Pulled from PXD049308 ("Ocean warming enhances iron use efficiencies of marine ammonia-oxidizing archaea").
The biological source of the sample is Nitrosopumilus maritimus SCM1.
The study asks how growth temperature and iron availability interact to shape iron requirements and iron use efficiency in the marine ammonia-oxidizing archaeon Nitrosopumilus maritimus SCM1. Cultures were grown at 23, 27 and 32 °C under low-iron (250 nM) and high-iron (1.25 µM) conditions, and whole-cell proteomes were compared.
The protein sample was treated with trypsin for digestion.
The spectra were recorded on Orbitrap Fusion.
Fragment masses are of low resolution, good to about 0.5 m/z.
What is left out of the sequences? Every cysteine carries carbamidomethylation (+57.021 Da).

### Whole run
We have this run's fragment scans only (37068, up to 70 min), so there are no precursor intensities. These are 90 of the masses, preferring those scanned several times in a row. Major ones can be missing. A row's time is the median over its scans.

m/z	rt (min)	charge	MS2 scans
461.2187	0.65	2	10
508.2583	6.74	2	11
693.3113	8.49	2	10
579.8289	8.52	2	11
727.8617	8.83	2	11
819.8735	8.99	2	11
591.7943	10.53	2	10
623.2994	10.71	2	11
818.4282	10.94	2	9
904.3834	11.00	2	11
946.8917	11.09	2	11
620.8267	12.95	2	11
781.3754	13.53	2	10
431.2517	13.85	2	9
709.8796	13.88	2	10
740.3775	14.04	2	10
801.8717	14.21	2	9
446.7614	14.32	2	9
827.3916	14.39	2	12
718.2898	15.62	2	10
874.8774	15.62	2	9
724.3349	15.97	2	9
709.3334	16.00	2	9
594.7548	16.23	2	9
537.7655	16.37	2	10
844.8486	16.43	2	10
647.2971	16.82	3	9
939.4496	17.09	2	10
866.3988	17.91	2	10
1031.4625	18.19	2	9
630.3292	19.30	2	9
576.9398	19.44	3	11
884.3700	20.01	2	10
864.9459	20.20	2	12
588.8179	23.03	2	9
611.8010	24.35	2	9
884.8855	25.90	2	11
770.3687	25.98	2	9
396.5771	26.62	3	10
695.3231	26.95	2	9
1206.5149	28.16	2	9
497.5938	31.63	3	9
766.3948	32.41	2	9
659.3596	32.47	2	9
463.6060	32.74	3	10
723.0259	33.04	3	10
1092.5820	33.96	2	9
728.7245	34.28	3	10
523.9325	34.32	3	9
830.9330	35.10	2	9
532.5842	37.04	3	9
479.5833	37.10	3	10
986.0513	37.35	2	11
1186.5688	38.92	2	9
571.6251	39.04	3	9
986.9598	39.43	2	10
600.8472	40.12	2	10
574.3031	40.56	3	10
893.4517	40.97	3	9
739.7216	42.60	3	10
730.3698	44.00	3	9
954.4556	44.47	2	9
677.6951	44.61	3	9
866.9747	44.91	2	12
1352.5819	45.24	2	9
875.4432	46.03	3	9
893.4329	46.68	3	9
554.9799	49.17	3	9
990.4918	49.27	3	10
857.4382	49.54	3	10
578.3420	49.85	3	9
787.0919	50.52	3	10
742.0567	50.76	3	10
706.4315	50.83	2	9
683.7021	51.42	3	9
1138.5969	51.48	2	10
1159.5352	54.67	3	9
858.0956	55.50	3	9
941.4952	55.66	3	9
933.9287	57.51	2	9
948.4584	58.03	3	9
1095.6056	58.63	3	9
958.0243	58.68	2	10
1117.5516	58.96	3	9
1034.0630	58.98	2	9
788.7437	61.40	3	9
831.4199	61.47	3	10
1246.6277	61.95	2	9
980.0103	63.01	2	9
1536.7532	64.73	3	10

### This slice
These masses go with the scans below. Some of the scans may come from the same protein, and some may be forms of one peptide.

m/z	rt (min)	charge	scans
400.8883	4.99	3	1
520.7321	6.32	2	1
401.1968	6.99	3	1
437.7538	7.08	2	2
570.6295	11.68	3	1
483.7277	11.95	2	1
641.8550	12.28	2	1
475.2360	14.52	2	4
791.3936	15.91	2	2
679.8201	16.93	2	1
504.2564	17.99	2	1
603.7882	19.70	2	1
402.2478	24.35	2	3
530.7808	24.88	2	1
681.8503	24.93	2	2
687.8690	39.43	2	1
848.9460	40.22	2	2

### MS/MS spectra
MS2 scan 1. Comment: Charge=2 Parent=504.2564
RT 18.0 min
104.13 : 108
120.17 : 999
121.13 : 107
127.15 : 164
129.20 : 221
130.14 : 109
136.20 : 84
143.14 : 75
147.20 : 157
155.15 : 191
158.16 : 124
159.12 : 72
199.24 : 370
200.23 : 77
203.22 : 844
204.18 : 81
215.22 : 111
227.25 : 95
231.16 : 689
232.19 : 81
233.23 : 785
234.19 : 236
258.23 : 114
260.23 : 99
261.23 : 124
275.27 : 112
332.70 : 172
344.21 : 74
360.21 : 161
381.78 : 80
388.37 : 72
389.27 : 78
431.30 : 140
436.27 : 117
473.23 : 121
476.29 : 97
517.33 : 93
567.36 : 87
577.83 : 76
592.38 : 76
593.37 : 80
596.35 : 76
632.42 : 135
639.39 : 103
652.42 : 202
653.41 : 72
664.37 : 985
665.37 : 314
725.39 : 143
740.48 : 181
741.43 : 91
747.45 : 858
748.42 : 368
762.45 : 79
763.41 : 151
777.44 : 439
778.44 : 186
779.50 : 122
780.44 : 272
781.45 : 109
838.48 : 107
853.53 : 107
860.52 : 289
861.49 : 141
Assignment: FLDDELQK
Probability: 99%
Protein: SMC domain protein (Nmar_1213, A9A5V4)
Fragment assignments: 129.20 = y1-H2O; 147.20 = y1; 233.23 = a2; 258.23 = y2-NH3; 261.23 = b2; 275.27 = y2; 388.37 = y3; 473.23 = b4-H2O; 517.33 = y4; 592.38 = a5; 632.42 = y5; 747.45 = y6; 748.42 = y6 isotope; 860.52 = y7

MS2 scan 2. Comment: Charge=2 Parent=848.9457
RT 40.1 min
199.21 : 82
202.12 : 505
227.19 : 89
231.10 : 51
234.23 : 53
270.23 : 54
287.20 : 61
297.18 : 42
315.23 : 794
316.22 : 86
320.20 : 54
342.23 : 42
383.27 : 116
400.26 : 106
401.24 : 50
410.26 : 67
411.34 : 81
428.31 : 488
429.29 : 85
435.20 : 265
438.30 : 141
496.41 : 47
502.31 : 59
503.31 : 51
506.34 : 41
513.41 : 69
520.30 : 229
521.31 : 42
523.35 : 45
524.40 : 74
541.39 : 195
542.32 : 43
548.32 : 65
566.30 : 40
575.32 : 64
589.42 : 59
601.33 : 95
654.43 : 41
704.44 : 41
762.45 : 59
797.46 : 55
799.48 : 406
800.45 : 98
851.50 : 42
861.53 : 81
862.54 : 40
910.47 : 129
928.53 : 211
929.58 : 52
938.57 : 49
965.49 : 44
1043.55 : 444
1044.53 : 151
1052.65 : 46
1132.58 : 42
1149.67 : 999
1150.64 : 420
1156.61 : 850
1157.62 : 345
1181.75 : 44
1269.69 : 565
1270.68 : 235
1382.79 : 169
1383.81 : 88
Assignment: SNLLILDEPTYGFSK
Probability: 99%
Protein: SMC domain protein (Nmar_1213, A9A5V4)
Fragment assignments: 202.12 = b2; 234.23 = y2; 287.20 = a3; 297.18 = b3-H2O; 315.23 = b3; 400.26 = y7²⁺ or a4; 410.26 = b4-H2O; 411.34 = b4-NH3; 428.31 = b4; 429.29 = b4 isotope; 438.30 = y4; 513.41 = a5; 523.35 = b5-H2O; 524.40 = b5-NH3; 541.39 = b5; 542.32 = b5 isotope; 601.33 = y5; 654.43 = b6; 799.48 = y7; 800.45 = y7 isotope; 910.47 = y8-H2O; 928.53 = y8; 929.58 = y8 isotope; 1043.55 = y9; 1044.53 = y9 isotope; 1156.61 = y10; 1157.62 = y10 isotope; 1269.69 = y11; 1270.68 = y11 isotope; 1382.79 = y12; 1383.81 = y12 isotope

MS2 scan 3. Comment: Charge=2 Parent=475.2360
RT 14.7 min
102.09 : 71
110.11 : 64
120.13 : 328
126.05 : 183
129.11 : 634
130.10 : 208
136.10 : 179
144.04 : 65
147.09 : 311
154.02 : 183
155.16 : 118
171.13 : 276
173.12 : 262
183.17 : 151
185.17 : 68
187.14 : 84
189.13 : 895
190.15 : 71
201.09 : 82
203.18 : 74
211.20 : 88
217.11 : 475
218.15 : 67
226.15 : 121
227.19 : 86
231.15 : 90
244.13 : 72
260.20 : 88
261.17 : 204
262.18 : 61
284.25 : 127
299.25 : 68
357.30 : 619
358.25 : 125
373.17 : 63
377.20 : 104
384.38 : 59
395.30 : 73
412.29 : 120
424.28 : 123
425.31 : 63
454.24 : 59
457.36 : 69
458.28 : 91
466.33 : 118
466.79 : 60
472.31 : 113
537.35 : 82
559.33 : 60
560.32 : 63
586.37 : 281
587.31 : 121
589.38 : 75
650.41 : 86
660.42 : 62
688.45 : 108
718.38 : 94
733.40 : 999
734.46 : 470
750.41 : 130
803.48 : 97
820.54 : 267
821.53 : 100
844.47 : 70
Assignment: SEFNDPIK
Probability: 99%
Protein: SMC domain protein (Nmar_1213, A9A5V4)
Fragment assignments: 120.13 = F immonium; 129.11 = y1-H2O; 147.09 = y1; 189.13 = a2; 217.11 = b2; 260.20 = y2; 357.30 = y3; 358.25 = y3 isotope; 454.24 = y4-H2O; 466.33 = p-H2O²⁺; 472.31 = y4; 586.37 = y5; 587.31 = y5 isotope; 733.40 = y6; 734.46 = y6 isotope; 803.48 = b7; 844.47 = y7-H2O

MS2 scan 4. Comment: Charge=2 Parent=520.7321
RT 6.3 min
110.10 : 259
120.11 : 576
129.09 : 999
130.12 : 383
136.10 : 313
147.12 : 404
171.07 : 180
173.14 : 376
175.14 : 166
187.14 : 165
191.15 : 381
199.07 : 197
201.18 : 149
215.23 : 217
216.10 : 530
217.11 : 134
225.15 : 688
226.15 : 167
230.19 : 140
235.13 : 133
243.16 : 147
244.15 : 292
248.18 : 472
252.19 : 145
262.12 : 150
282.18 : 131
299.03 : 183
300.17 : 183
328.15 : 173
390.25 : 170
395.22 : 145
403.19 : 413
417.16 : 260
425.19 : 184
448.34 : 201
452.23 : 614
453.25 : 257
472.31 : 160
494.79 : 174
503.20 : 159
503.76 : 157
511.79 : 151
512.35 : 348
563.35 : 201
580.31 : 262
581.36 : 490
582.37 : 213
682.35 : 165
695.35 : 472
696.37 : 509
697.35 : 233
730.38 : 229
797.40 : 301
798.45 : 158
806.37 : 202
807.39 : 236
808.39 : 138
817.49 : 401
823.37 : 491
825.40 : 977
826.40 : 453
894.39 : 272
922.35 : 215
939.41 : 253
Assignment: TNEDEGFTK
Probability: 99%
Protein: SMC domain protein (Nmar_1213, A9A5V4)
Fragment assignments: 120.11 = F immonium; 129.09 = y1-H2O; 147.12 = y1; 199.07 = b2-NH3; 216.10 = b2; 230.19 = y2-H2O; 248.18 = y2; 328.15 = b3-NH3; 395.22 = y3; 452.23 = y4; 453.25 = y4 isotope; 511.79 = p-H2O²⁺; 563.35 = y5-H2O; 581.36 = y5; 582.37 = y5 isotope; 696.37 = y6; 697.35 = y6 isotope; 807.39 = y7-H2O; 825.40 = y7; 826.40 = y7 isotope; 894.39 = b8; 939.41 = y8

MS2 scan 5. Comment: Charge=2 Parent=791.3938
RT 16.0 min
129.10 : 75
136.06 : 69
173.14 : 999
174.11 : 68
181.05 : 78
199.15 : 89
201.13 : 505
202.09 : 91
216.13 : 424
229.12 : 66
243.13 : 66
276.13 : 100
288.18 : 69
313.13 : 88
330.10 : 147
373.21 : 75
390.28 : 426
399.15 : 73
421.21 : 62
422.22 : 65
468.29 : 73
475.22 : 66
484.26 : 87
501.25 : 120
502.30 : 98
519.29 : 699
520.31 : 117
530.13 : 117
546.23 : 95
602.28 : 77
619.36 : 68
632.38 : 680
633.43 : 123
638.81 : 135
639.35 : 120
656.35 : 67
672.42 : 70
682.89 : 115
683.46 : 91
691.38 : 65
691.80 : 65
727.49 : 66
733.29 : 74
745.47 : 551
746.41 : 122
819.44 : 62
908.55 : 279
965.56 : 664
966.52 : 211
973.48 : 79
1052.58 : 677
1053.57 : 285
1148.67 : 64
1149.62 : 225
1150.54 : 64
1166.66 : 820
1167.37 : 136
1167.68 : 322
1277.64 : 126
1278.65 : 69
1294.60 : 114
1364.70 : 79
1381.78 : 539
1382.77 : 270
Assignment: SISQNSGYIIENEK
Probability: 99%
Protein: SMC domain protein (Nmar_1213, A9A5V4)
Fragment assignments: 129.10 = y1-H2O; 136.06 = Y immonium; 173.14 = a2; 201.13 = b2; 276.13 = y2; 288.18 = b3; 373.21 = y3-NH3; 390.28 = y3; 399.15 = b4-NH3; 501.25 = y4-H2O; 519.29 = y4; 520.31 = y4 isotope; 530.13 = b5; 632.38 = y5; 633.43 = y5 isotope; 656.35 = b7-H2O; 691.38 = y12²⁺; 727.49 = y6-H2O; 745.47 = y6; 746.41 = y6 isotope; 819.44 = b8-H2O; 908.55 = y7; 965.56 = y8; 966.52 = y8 isotope; 1052.58 = y9; 1053.57 = y9 isotope; 1148.67 = y10-H2O; 1149.62 = y10-NH3; 1150.54 = y10-NH3 isotope; 1166.66 = y10; 1277.64 = y11-NH3; 1294.60 = y11; 1364.70 = y12-NH3; 1381.78 = y12; 1382.77 = y12 isotope

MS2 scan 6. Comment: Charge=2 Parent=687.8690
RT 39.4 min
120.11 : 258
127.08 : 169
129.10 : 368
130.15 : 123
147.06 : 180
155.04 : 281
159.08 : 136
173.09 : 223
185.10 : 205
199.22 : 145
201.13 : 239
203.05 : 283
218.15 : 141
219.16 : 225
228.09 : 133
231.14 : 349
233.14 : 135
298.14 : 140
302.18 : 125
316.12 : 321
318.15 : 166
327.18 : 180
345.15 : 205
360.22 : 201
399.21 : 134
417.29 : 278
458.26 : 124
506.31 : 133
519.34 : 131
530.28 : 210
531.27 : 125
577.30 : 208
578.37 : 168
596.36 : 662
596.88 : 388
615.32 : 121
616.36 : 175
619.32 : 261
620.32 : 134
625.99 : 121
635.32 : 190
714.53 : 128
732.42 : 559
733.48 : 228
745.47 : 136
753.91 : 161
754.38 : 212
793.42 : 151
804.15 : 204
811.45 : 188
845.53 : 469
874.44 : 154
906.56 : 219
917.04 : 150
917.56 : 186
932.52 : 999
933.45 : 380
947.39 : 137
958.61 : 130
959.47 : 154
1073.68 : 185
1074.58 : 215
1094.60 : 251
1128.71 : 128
Assignment: GPFDLILTNGEAK
Probability: 99%
Protein: DUF3426 domain-containing protein (Nmar_1186, A9A5S7)
Fragment assignments: 120.11 = F immonium; 127.08 = a2; 129.10 = y1-H2O; 147.06 = y1; 155.04 = b2; 201.13 = y2-NH3; 218.15 = y2; 302.18 = b3; 399.21 = b4-H2O; 417.29 = b4; 530.28 = b5; 619.32 = y6; 620.32 = y6 isotope; 732.42 = y7; 733.48 = y7 isotope; 845.53 = y8; 958.61 = y9; 1073.68 = y10

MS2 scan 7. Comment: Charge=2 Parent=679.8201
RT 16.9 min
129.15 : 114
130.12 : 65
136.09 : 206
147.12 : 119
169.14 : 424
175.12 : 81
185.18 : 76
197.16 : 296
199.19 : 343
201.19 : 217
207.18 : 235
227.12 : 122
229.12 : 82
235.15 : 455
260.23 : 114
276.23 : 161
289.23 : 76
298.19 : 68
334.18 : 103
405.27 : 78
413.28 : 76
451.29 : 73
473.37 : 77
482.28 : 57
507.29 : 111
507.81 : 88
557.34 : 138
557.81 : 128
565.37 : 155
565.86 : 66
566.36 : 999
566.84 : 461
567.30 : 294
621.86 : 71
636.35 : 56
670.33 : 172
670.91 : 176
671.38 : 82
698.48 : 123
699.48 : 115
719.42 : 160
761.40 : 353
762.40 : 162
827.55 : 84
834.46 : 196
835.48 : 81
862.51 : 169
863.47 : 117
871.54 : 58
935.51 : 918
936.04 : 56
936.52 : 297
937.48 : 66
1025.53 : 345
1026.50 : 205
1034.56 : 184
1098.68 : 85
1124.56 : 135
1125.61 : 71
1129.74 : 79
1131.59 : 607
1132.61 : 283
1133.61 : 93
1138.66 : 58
Assignment: YAVYTPQEEMK
Probability: 99%
Protein: SMC domain protein (Nmar_1213, A9A5V4)
Fragment assignments: 129.15 = y1-H2O; 147.12 = y1; 207.18 = a2; 235.15 = b2; 260.23 = y2-H2O; 334.18 = b3; 670.91 = p-H2O²⁺; 761.40 = y6; 762.40 = y6 isotope; 862.51 = y7; 863.47 = y7 isotope; 935.51 = b8-NH3; 1025.53 = y8; 1026.50 = y8 isotope; 1124.56 = y9; 1125.61 = y9 isotope

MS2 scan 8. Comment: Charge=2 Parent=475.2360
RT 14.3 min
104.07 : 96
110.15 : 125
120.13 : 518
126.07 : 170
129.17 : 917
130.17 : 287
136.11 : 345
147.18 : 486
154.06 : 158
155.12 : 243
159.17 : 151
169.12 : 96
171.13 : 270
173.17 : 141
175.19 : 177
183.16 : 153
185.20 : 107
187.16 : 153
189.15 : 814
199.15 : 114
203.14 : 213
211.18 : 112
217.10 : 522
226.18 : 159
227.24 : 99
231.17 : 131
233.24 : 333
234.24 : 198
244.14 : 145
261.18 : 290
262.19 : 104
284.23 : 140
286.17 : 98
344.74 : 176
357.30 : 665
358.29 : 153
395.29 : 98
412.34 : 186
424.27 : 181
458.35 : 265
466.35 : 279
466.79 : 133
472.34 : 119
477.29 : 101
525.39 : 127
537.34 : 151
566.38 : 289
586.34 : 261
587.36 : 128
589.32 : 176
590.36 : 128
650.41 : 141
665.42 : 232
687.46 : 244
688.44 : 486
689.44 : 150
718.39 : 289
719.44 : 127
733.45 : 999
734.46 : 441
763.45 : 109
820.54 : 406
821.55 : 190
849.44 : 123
The same precursor as scan 3 and at about the same time. Recurring here: that scan's b2, y1, y3, y4, y5 and y6.
Assignment: SEFNDPIK
Probability: 90%
Could also be: SEFNDIPK, probability 5%
The peaks leave doubt about the order of one residue pair.
Protein: SMC domain protein (Nmar_1213, A9A5V4)
Fragment assignments (best match): 120.13 = F immonium; 129.17 = y1-H2O; 147.18 = y1; 189.15 = a2; 199.15 = b2-H2O; 217.10 = b2; 357.30 = y3; 358.29 = y3 isotope; 466.35 = p-H2O²⁺; 472.34 = y4; 586.34 = y5; 587.36 = y5 isotope; 733.45 = y6; 734.46 = y6 isotope

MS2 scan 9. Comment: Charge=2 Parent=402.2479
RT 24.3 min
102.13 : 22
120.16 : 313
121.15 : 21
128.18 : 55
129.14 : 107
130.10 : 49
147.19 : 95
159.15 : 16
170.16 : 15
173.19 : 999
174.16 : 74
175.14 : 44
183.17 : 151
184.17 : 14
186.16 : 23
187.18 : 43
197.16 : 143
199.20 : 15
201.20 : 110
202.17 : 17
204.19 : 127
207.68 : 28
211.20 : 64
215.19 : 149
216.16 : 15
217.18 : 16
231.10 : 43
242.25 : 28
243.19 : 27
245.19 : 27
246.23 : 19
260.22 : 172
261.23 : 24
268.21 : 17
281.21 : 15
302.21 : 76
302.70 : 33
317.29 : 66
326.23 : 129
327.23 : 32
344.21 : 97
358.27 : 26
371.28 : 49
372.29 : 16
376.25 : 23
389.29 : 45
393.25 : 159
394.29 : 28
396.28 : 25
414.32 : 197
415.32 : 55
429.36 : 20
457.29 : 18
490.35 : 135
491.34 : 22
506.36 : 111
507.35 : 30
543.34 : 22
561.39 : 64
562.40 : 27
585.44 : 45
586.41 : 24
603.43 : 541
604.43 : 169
Assignment: SILTELK
Probability: 99%
Protein: SMC domain protein (Nmar_1213, A9A5V4)
Fragment assignments: 129.14 = y1-H2O; 147.19 = y1; 173.19 = a2; 183.17 = b2-H2O; 201.20 = b2; 242.25 = y2-H2O; 260.22 = y2; 371.28 = y3-H2O; 389.29 = y3; 393.25 = p-H2O²⁺; 415.32 = b4; 490.35 = y4; 491.34 = y4 isotope; 585.44 = y5-H2O; 603.43 = y5; 604.43 = y5 isotope

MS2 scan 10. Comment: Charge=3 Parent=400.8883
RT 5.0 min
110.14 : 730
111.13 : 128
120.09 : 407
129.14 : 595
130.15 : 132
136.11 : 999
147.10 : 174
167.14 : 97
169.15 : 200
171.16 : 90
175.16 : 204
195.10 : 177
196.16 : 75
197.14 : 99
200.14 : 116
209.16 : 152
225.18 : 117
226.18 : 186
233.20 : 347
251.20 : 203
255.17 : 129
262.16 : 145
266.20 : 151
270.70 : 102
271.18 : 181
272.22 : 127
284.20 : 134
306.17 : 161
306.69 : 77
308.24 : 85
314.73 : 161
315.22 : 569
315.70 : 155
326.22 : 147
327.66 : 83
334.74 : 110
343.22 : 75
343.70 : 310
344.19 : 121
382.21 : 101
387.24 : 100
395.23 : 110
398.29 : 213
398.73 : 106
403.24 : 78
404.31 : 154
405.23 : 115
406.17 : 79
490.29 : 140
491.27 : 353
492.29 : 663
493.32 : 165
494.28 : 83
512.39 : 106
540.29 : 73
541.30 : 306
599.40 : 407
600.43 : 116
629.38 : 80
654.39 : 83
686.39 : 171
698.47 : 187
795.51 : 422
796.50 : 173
Assignment: YNKPVSIHSR
Probability: 99%
Protein: TatD-related deoxyribonuclease (Nmar_1431, A9A3R5)
Fragment assignments: 110.14 = H immonium; 136.11 = Y immonium; 175.16 = y1; 262.16 = y2; 343.22 = b9³⁺; 382.21 = y3-NH3; 395.23 = p-H2O³⁺; 398.29 = y7²⁺; 512.39 = y4; 599.40 = y5; 600.43 = y5 isotope; 698.47 = y6; 795.51 = y7; 796.50 = y7 isotope

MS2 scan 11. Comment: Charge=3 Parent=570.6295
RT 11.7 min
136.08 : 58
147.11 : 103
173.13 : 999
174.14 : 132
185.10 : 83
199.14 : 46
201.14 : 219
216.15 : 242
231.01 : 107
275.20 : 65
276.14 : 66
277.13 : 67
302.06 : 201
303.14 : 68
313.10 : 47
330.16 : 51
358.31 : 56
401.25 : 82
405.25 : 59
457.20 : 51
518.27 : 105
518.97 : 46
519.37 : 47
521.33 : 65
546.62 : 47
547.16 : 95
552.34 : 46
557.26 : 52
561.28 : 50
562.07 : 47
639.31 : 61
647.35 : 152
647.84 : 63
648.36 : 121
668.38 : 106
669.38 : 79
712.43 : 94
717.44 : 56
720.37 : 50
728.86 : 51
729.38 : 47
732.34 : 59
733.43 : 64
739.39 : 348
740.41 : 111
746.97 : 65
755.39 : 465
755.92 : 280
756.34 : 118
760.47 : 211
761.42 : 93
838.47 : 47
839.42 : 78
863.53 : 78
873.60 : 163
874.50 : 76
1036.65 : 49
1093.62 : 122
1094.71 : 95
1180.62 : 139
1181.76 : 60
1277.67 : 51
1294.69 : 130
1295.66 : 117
Compared with scan 5, this peptide measures about 128.09 Da heavier. Shared peaks include that scan's b2. Shifted by that mass: that scan's y3 to 518.27 (y4 here), y4 to 647.35 (y5 here), y5 to 760.47 (y6 here), y6 to 873.60 (y7 here), y7 to 1036.65 (y8 here).
Assignment: SISQNSGYIIENEKK
Probability: 99%
Protein: SMC domain protein (Nmar_1213, A9A5V4)
Fragment assignments: 136.08 = Y immonium; 147.11 = y1; 173.13 = a2; 201.14 = b2; 275.20 = y2; 518.27 = y4; 518.97 = y8²⁺; 547.16 = y9²⁺; 647.35 = y5; 647.84 = y11²⁺; 755.39 = y13²⁺; 760.47 = y6; 761.42 = y6 isotope; 873.60 = y7; 874.50 = y7 isotope; 1036.65 = y8; 1093.62 = y9; 1094.71 = y9 isotope; 1180.62 = y10; 1181.76 = y10 isotope; 1277.67 = y11-NH3; 1294.69 = y11; 1295.66 = y11 isotope

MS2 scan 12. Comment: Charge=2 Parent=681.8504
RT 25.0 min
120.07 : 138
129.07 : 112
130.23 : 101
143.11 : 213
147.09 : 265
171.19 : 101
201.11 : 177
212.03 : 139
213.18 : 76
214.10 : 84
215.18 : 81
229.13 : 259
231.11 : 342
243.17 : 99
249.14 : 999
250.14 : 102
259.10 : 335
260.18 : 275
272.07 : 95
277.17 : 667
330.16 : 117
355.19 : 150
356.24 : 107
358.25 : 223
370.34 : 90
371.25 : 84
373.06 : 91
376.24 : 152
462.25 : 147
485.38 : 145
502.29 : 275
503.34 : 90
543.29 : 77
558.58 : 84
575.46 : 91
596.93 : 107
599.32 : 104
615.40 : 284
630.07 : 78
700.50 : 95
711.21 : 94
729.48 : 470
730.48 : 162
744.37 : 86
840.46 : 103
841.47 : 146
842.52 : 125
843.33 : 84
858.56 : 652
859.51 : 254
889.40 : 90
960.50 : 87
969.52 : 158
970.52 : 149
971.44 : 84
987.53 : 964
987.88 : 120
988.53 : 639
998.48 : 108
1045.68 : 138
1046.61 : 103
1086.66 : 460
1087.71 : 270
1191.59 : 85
Assignment: EFVEENLNQLK
Probability: 99%
Protein: SMC domain protein (Nmar_1213, A9A5V4)
Fragment assignments: 120.07 = F immonium; 129.07 = y1-H2O; 147.09 = y1; 243.17 = y2-NH3; 249.14 = a2; 259.10 = b2-H2O; 277.17 = b2; 358.25 = b3-H2O; 370.34 = y3-H2O; 376.24 = b3; 485.38 = y4-NH3 or y8-H2O²⁺; 502.29 = y4; 503.34 = y4 isotope; 615.40 = y5; 729.48 = y6; 730.48 = y6 isotope; 840.46 = y7-H2O; 841.47 = y7-NH3; 858.56 = y7; 859.51 = y7 isotope; 969.52 = y8-H2O; 987.53 = y8; 1086.66 = y9; 1087.71 = y9 isotope

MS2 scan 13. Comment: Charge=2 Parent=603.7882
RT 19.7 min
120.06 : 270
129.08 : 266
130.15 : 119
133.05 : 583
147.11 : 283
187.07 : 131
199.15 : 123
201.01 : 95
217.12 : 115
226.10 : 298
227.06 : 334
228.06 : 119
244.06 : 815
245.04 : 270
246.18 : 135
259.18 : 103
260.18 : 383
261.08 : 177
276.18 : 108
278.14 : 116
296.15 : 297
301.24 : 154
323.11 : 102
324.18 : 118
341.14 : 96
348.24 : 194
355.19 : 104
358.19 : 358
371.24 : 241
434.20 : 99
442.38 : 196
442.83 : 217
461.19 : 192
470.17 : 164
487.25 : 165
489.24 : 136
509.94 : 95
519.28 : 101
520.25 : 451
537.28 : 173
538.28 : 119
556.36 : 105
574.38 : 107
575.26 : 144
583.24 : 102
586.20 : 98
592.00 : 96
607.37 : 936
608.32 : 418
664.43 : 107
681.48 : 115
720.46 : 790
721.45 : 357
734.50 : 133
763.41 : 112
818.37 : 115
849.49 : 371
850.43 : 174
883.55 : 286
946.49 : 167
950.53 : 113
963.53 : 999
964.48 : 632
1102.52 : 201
Assignment: DQNELSMEIK
Probability: 99%
Protein: SMC domain protein (Nmar_1213, A9A5V4)
Fragment assignments: 129.08 = y1-H2O; 147.11 = y1; 226.10 = b2-H2O; 227.06 = b2-NH3; 244.06 = b2; 260.18 = y2; 341.14 = b3-NH3; 358.19 = b3; 371.24 = y3-H2O; 470.17 = b4-NH3; 487.25 = b4; 520.25 = y4; 583.24 = b5-NH3; 607.37 = y5; 608.32 = y5 isotope; 720.46 = y6; 721.45 = y6 isotope; 818.37 = b7; 849.49 = y7; 850.43 = y7 isotope; 946.49 = y8-NH3; 963.53 = y8; 964.48 = y8 isotope

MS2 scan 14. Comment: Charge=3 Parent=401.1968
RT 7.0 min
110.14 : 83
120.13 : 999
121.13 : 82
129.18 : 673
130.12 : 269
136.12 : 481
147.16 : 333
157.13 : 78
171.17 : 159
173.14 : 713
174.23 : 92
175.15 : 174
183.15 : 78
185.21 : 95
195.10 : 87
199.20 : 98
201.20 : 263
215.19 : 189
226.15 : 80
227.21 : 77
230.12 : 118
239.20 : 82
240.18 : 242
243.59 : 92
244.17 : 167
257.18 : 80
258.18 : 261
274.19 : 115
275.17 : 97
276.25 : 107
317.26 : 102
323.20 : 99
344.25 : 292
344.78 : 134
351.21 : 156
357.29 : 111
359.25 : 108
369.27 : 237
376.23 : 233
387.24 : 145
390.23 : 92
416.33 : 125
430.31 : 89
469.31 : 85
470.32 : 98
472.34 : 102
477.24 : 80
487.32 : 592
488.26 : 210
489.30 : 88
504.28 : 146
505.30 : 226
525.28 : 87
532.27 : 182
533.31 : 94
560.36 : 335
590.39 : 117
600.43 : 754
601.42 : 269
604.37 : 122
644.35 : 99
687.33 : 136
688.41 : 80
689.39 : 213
Assignment: EKEYFETQK
Probability: 99%
Protein: SMC domain protein (Nmar_1213, A9A5V4)
Fragment assignments: 120.13 = F immonium; 129.18 = y1-H2O; 136.12 = Y immonium; 147.16 = y1; 230.12 = a2; 240.18 = b2-H2O; 257.18 = y2-H2O; 258.18 = b2; 359.25 = a3 or y3-NH3; 376.23 = y3; 387.24 = b3; 505.30 = y4

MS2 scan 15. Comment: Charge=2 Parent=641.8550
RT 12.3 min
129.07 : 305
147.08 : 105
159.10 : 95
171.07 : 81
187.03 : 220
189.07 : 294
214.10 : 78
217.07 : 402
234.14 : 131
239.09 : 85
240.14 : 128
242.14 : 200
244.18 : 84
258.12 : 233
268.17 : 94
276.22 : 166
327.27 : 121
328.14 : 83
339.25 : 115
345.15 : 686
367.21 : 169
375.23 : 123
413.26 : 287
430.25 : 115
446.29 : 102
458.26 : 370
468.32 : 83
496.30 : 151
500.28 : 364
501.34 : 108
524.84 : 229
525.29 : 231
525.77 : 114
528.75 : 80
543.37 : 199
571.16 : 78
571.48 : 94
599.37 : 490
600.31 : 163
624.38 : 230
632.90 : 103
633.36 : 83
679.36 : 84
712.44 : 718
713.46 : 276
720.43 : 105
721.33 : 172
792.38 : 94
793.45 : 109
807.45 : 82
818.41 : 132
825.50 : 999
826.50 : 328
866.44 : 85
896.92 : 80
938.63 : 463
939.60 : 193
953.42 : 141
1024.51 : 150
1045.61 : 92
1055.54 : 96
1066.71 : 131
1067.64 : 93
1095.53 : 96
Assignment: SEQIILVSHEK
Probability: 99%
Protein: SMC domain protein (Nmar_1213, A9A5V4)
Fragment assignments: 129.07 = y1-H2O; 147.08 = y1; 189.07 = a2; 217.07 = b2; 276.22 = y2; 345.15 = b3; 413.26 = y3; 430.25 = a4; 458.26 = b4; 500.28 = y4; 501.34 = y4 isotope; 543.37 = a5; 571.48 = b5; 599.37 = y5; 600.31 = y5 isotope; 632.90 = p-H2O²⁺; 712.44 = y6; 713.46 = y6 isotope; 825.50 = y7; 826.50 = y7 isotope; 938.63 = y8; 939.60 = y8 isotope; 1066.71 = y9; 1067.64 = y9 isotope

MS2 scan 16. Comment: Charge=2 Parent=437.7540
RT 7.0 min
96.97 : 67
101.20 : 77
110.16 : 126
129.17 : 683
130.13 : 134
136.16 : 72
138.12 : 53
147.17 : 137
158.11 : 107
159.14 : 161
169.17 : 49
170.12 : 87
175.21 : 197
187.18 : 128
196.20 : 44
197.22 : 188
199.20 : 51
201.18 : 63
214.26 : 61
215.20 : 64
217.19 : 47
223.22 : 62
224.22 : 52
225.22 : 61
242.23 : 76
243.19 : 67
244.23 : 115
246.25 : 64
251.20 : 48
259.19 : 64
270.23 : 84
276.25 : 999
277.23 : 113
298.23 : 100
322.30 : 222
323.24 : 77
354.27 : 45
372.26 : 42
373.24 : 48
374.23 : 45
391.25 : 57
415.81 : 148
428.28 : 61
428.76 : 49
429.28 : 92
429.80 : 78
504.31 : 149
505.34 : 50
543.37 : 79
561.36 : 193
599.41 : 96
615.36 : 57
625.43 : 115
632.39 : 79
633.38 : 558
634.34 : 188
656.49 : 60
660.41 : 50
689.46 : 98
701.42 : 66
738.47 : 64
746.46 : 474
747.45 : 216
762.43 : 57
Assignment: KLEIDTR
Probability: 99%
Protein: SMC domain protein (Nmar_1213, A9A5V4)
Fragment assignments: 101.20 = a1; 158.11 = y1-NH3; 175.21 = y1; 214.26 = a2; 225.22 = b2-NH3; 242.23 = b2; 259.19 = y2-NH3; 276.25 = y2; 354.27 = b3-NH3; 373.24 = y3-H2O; 391.25 = y3; 504.31 = y4; 505.34 = y4 isotope; 599.41 = b5; 615.36 = y5-H2O; 633.38 = y5; 634.34 = y5 isotope; 746.46 = y6; 747.45 = y6 isotope

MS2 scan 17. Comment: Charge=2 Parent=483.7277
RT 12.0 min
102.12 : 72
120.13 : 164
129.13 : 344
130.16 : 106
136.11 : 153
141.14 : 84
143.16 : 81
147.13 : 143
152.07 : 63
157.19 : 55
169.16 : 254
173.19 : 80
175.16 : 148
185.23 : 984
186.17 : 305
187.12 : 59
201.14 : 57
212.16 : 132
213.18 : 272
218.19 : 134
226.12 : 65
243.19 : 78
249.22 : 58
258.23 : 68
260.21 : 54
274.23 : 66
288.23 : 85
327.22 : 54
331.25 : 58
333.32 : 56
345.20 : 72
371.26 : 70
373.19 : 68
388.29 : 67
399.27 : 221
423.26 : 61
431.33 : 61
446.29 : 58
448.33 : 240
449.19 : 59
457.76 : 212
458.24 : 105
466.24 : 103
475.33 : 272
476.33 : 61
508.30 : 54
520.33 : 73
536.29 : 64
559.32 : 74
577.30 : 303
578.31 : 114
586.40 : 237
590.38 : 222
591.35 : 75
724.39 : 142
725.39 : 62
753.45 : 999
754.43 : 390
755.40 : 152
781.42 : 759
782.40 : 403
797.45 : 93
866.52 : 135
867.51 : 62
Assignment: GQGFECIR
Probability: 99%
Protein: tRNA(Ile2) 2-agmatinylcytidine synthetase TiaS (tiaS, A9A5Y0)
Fragment assignments: 120.13 = F immonium; 157.19 = y1-H2O; 169.16 = b2-NH3; 175.16 = y1; 226.12 = b3-NH3; 243.19 = b3; 288.23 = y2; 373.19 = b4-NH3; 431.33 = y3-NH3; 448.33 = y3; 449.19 = y3 isotope; 559.32 = y4-H2O; 577.30 = y4; 578.31 = y4 isotope; 724.39 = y5; 725.39 = y5 isotope; 781.42 = y6; 782.40 = y6 isotope

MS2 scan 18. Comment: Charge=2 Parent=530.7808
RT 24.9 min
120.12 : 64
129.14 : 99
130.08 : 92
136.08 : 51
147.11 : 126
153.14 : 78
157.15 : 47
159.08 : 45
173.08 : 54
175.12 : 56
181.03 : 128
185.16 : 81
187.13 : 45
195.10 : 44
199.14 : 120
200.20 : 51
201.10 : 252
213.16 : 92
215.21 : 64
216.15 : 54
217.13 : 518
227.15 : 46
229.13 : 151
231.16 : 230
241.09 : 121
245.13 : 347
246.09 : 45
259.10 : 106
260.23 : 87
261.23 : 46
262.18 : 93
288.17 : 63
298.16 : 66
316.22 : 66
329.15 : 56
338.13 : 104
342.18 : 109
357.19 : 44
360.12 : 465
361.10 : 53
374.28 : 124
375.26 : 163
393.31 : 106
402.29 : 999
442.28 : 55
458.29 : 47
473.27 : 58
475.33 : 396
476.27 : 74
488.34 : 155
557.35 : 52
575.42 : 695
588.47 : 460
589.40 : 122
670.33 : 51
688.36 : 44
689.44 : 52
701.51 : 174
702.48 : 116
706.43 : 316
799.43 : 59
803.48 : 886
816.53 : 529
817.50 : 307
Assignment: DEDLLTNIK
Probability: 99%
Protein: SMC domain protein (Nmar_1213, A9A5V4)
Fragment assignments: 129.14 = y1-H2O; 147.11 = y1; 217.13 = a2; 227.15 = b2-H2O; 245.13 = b2; 260.23 = y2; 342.18 = b3-H2O; 357.19 = y3-NH3; 360.12 = b3; 361.10 = b3 isotope; 374.28 = y3; 458.29 = y4-NH3; 473.27 = b4; 475.33 = y4; 476.27 = y4 isotope; 588.47 = y5; 589.40 = y5 isotope; 701.51 = y6; 799.43 = y7-NH3; 816.53 = y7; 817.50 = y7 isotope

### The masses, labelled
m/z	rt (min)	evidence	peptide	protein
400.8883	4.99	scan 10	YNKPVSIHSR	TatD-related deoxyribonuclease (A9A3R5)
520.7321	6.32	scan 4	TNEDEGFTK	SMC domain protein (A9A5V4)
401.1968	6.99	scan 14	EKEYFETQK	SMC domain protein (A9A5V4)
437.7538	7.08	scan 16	KLEIDTR	SMC domain protein (A9A5V4)
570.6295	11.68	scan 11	SISQNSGYIIENEKK	SMC domain protein (A9A5V4)
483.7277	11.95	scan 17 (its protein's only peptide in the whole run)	GQGFECIR	tiaS (rests on one peptide)
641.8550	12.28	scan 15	SEQIILVSHEK	SMC domain protein (A9A5V4)
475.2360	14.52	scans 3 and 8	SEFNDPIK	SMC domain protein (A9A5V4)
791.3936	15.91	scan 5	SISQNSGYIIENEK	SMC domain protein (A9A5V4)
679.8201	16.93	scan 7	YAVYTPQEEMK	SMC domain protein (A9A5V4)
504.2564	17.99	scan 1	FLDDELQK	SMC domain protein (A9A5V4)
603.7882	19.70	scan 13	DQNELSMEIK	SMC domain protein (A9A5V4)
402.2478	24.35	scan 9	SILTELK	SMC domain protein (A9A5V4)
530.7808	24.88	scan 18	DEDLLTNIK	SMC domain protein (A9A5V4)
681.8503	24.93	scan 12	EFVEENLNQLK	SMC domain protein (A9A5V4)
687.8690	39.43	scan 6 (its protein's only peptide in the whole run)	GPFDLILTNGEAK	DUF3426 domain-containing protein (A9A5S7) (rests on one peptide)
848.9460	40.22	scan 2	SNLLILDEPTYGFSK	SMC domain protein (A9A5V4)

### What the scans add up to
- Scans 1, 2, 3, 4, 5, 7, 8, 9, 11, 12, 13, 14, 15, 16 and 18: 14 peptides of SMC domain protein (Nmar_1213, A9A5V4). These scans cover residues 61-69, 91-105, 138-148, 202-210, 218-227, 234-244, 319-327, 509-516, 562-568, 617-624, 742-756 and 764-781 of its 806 residues.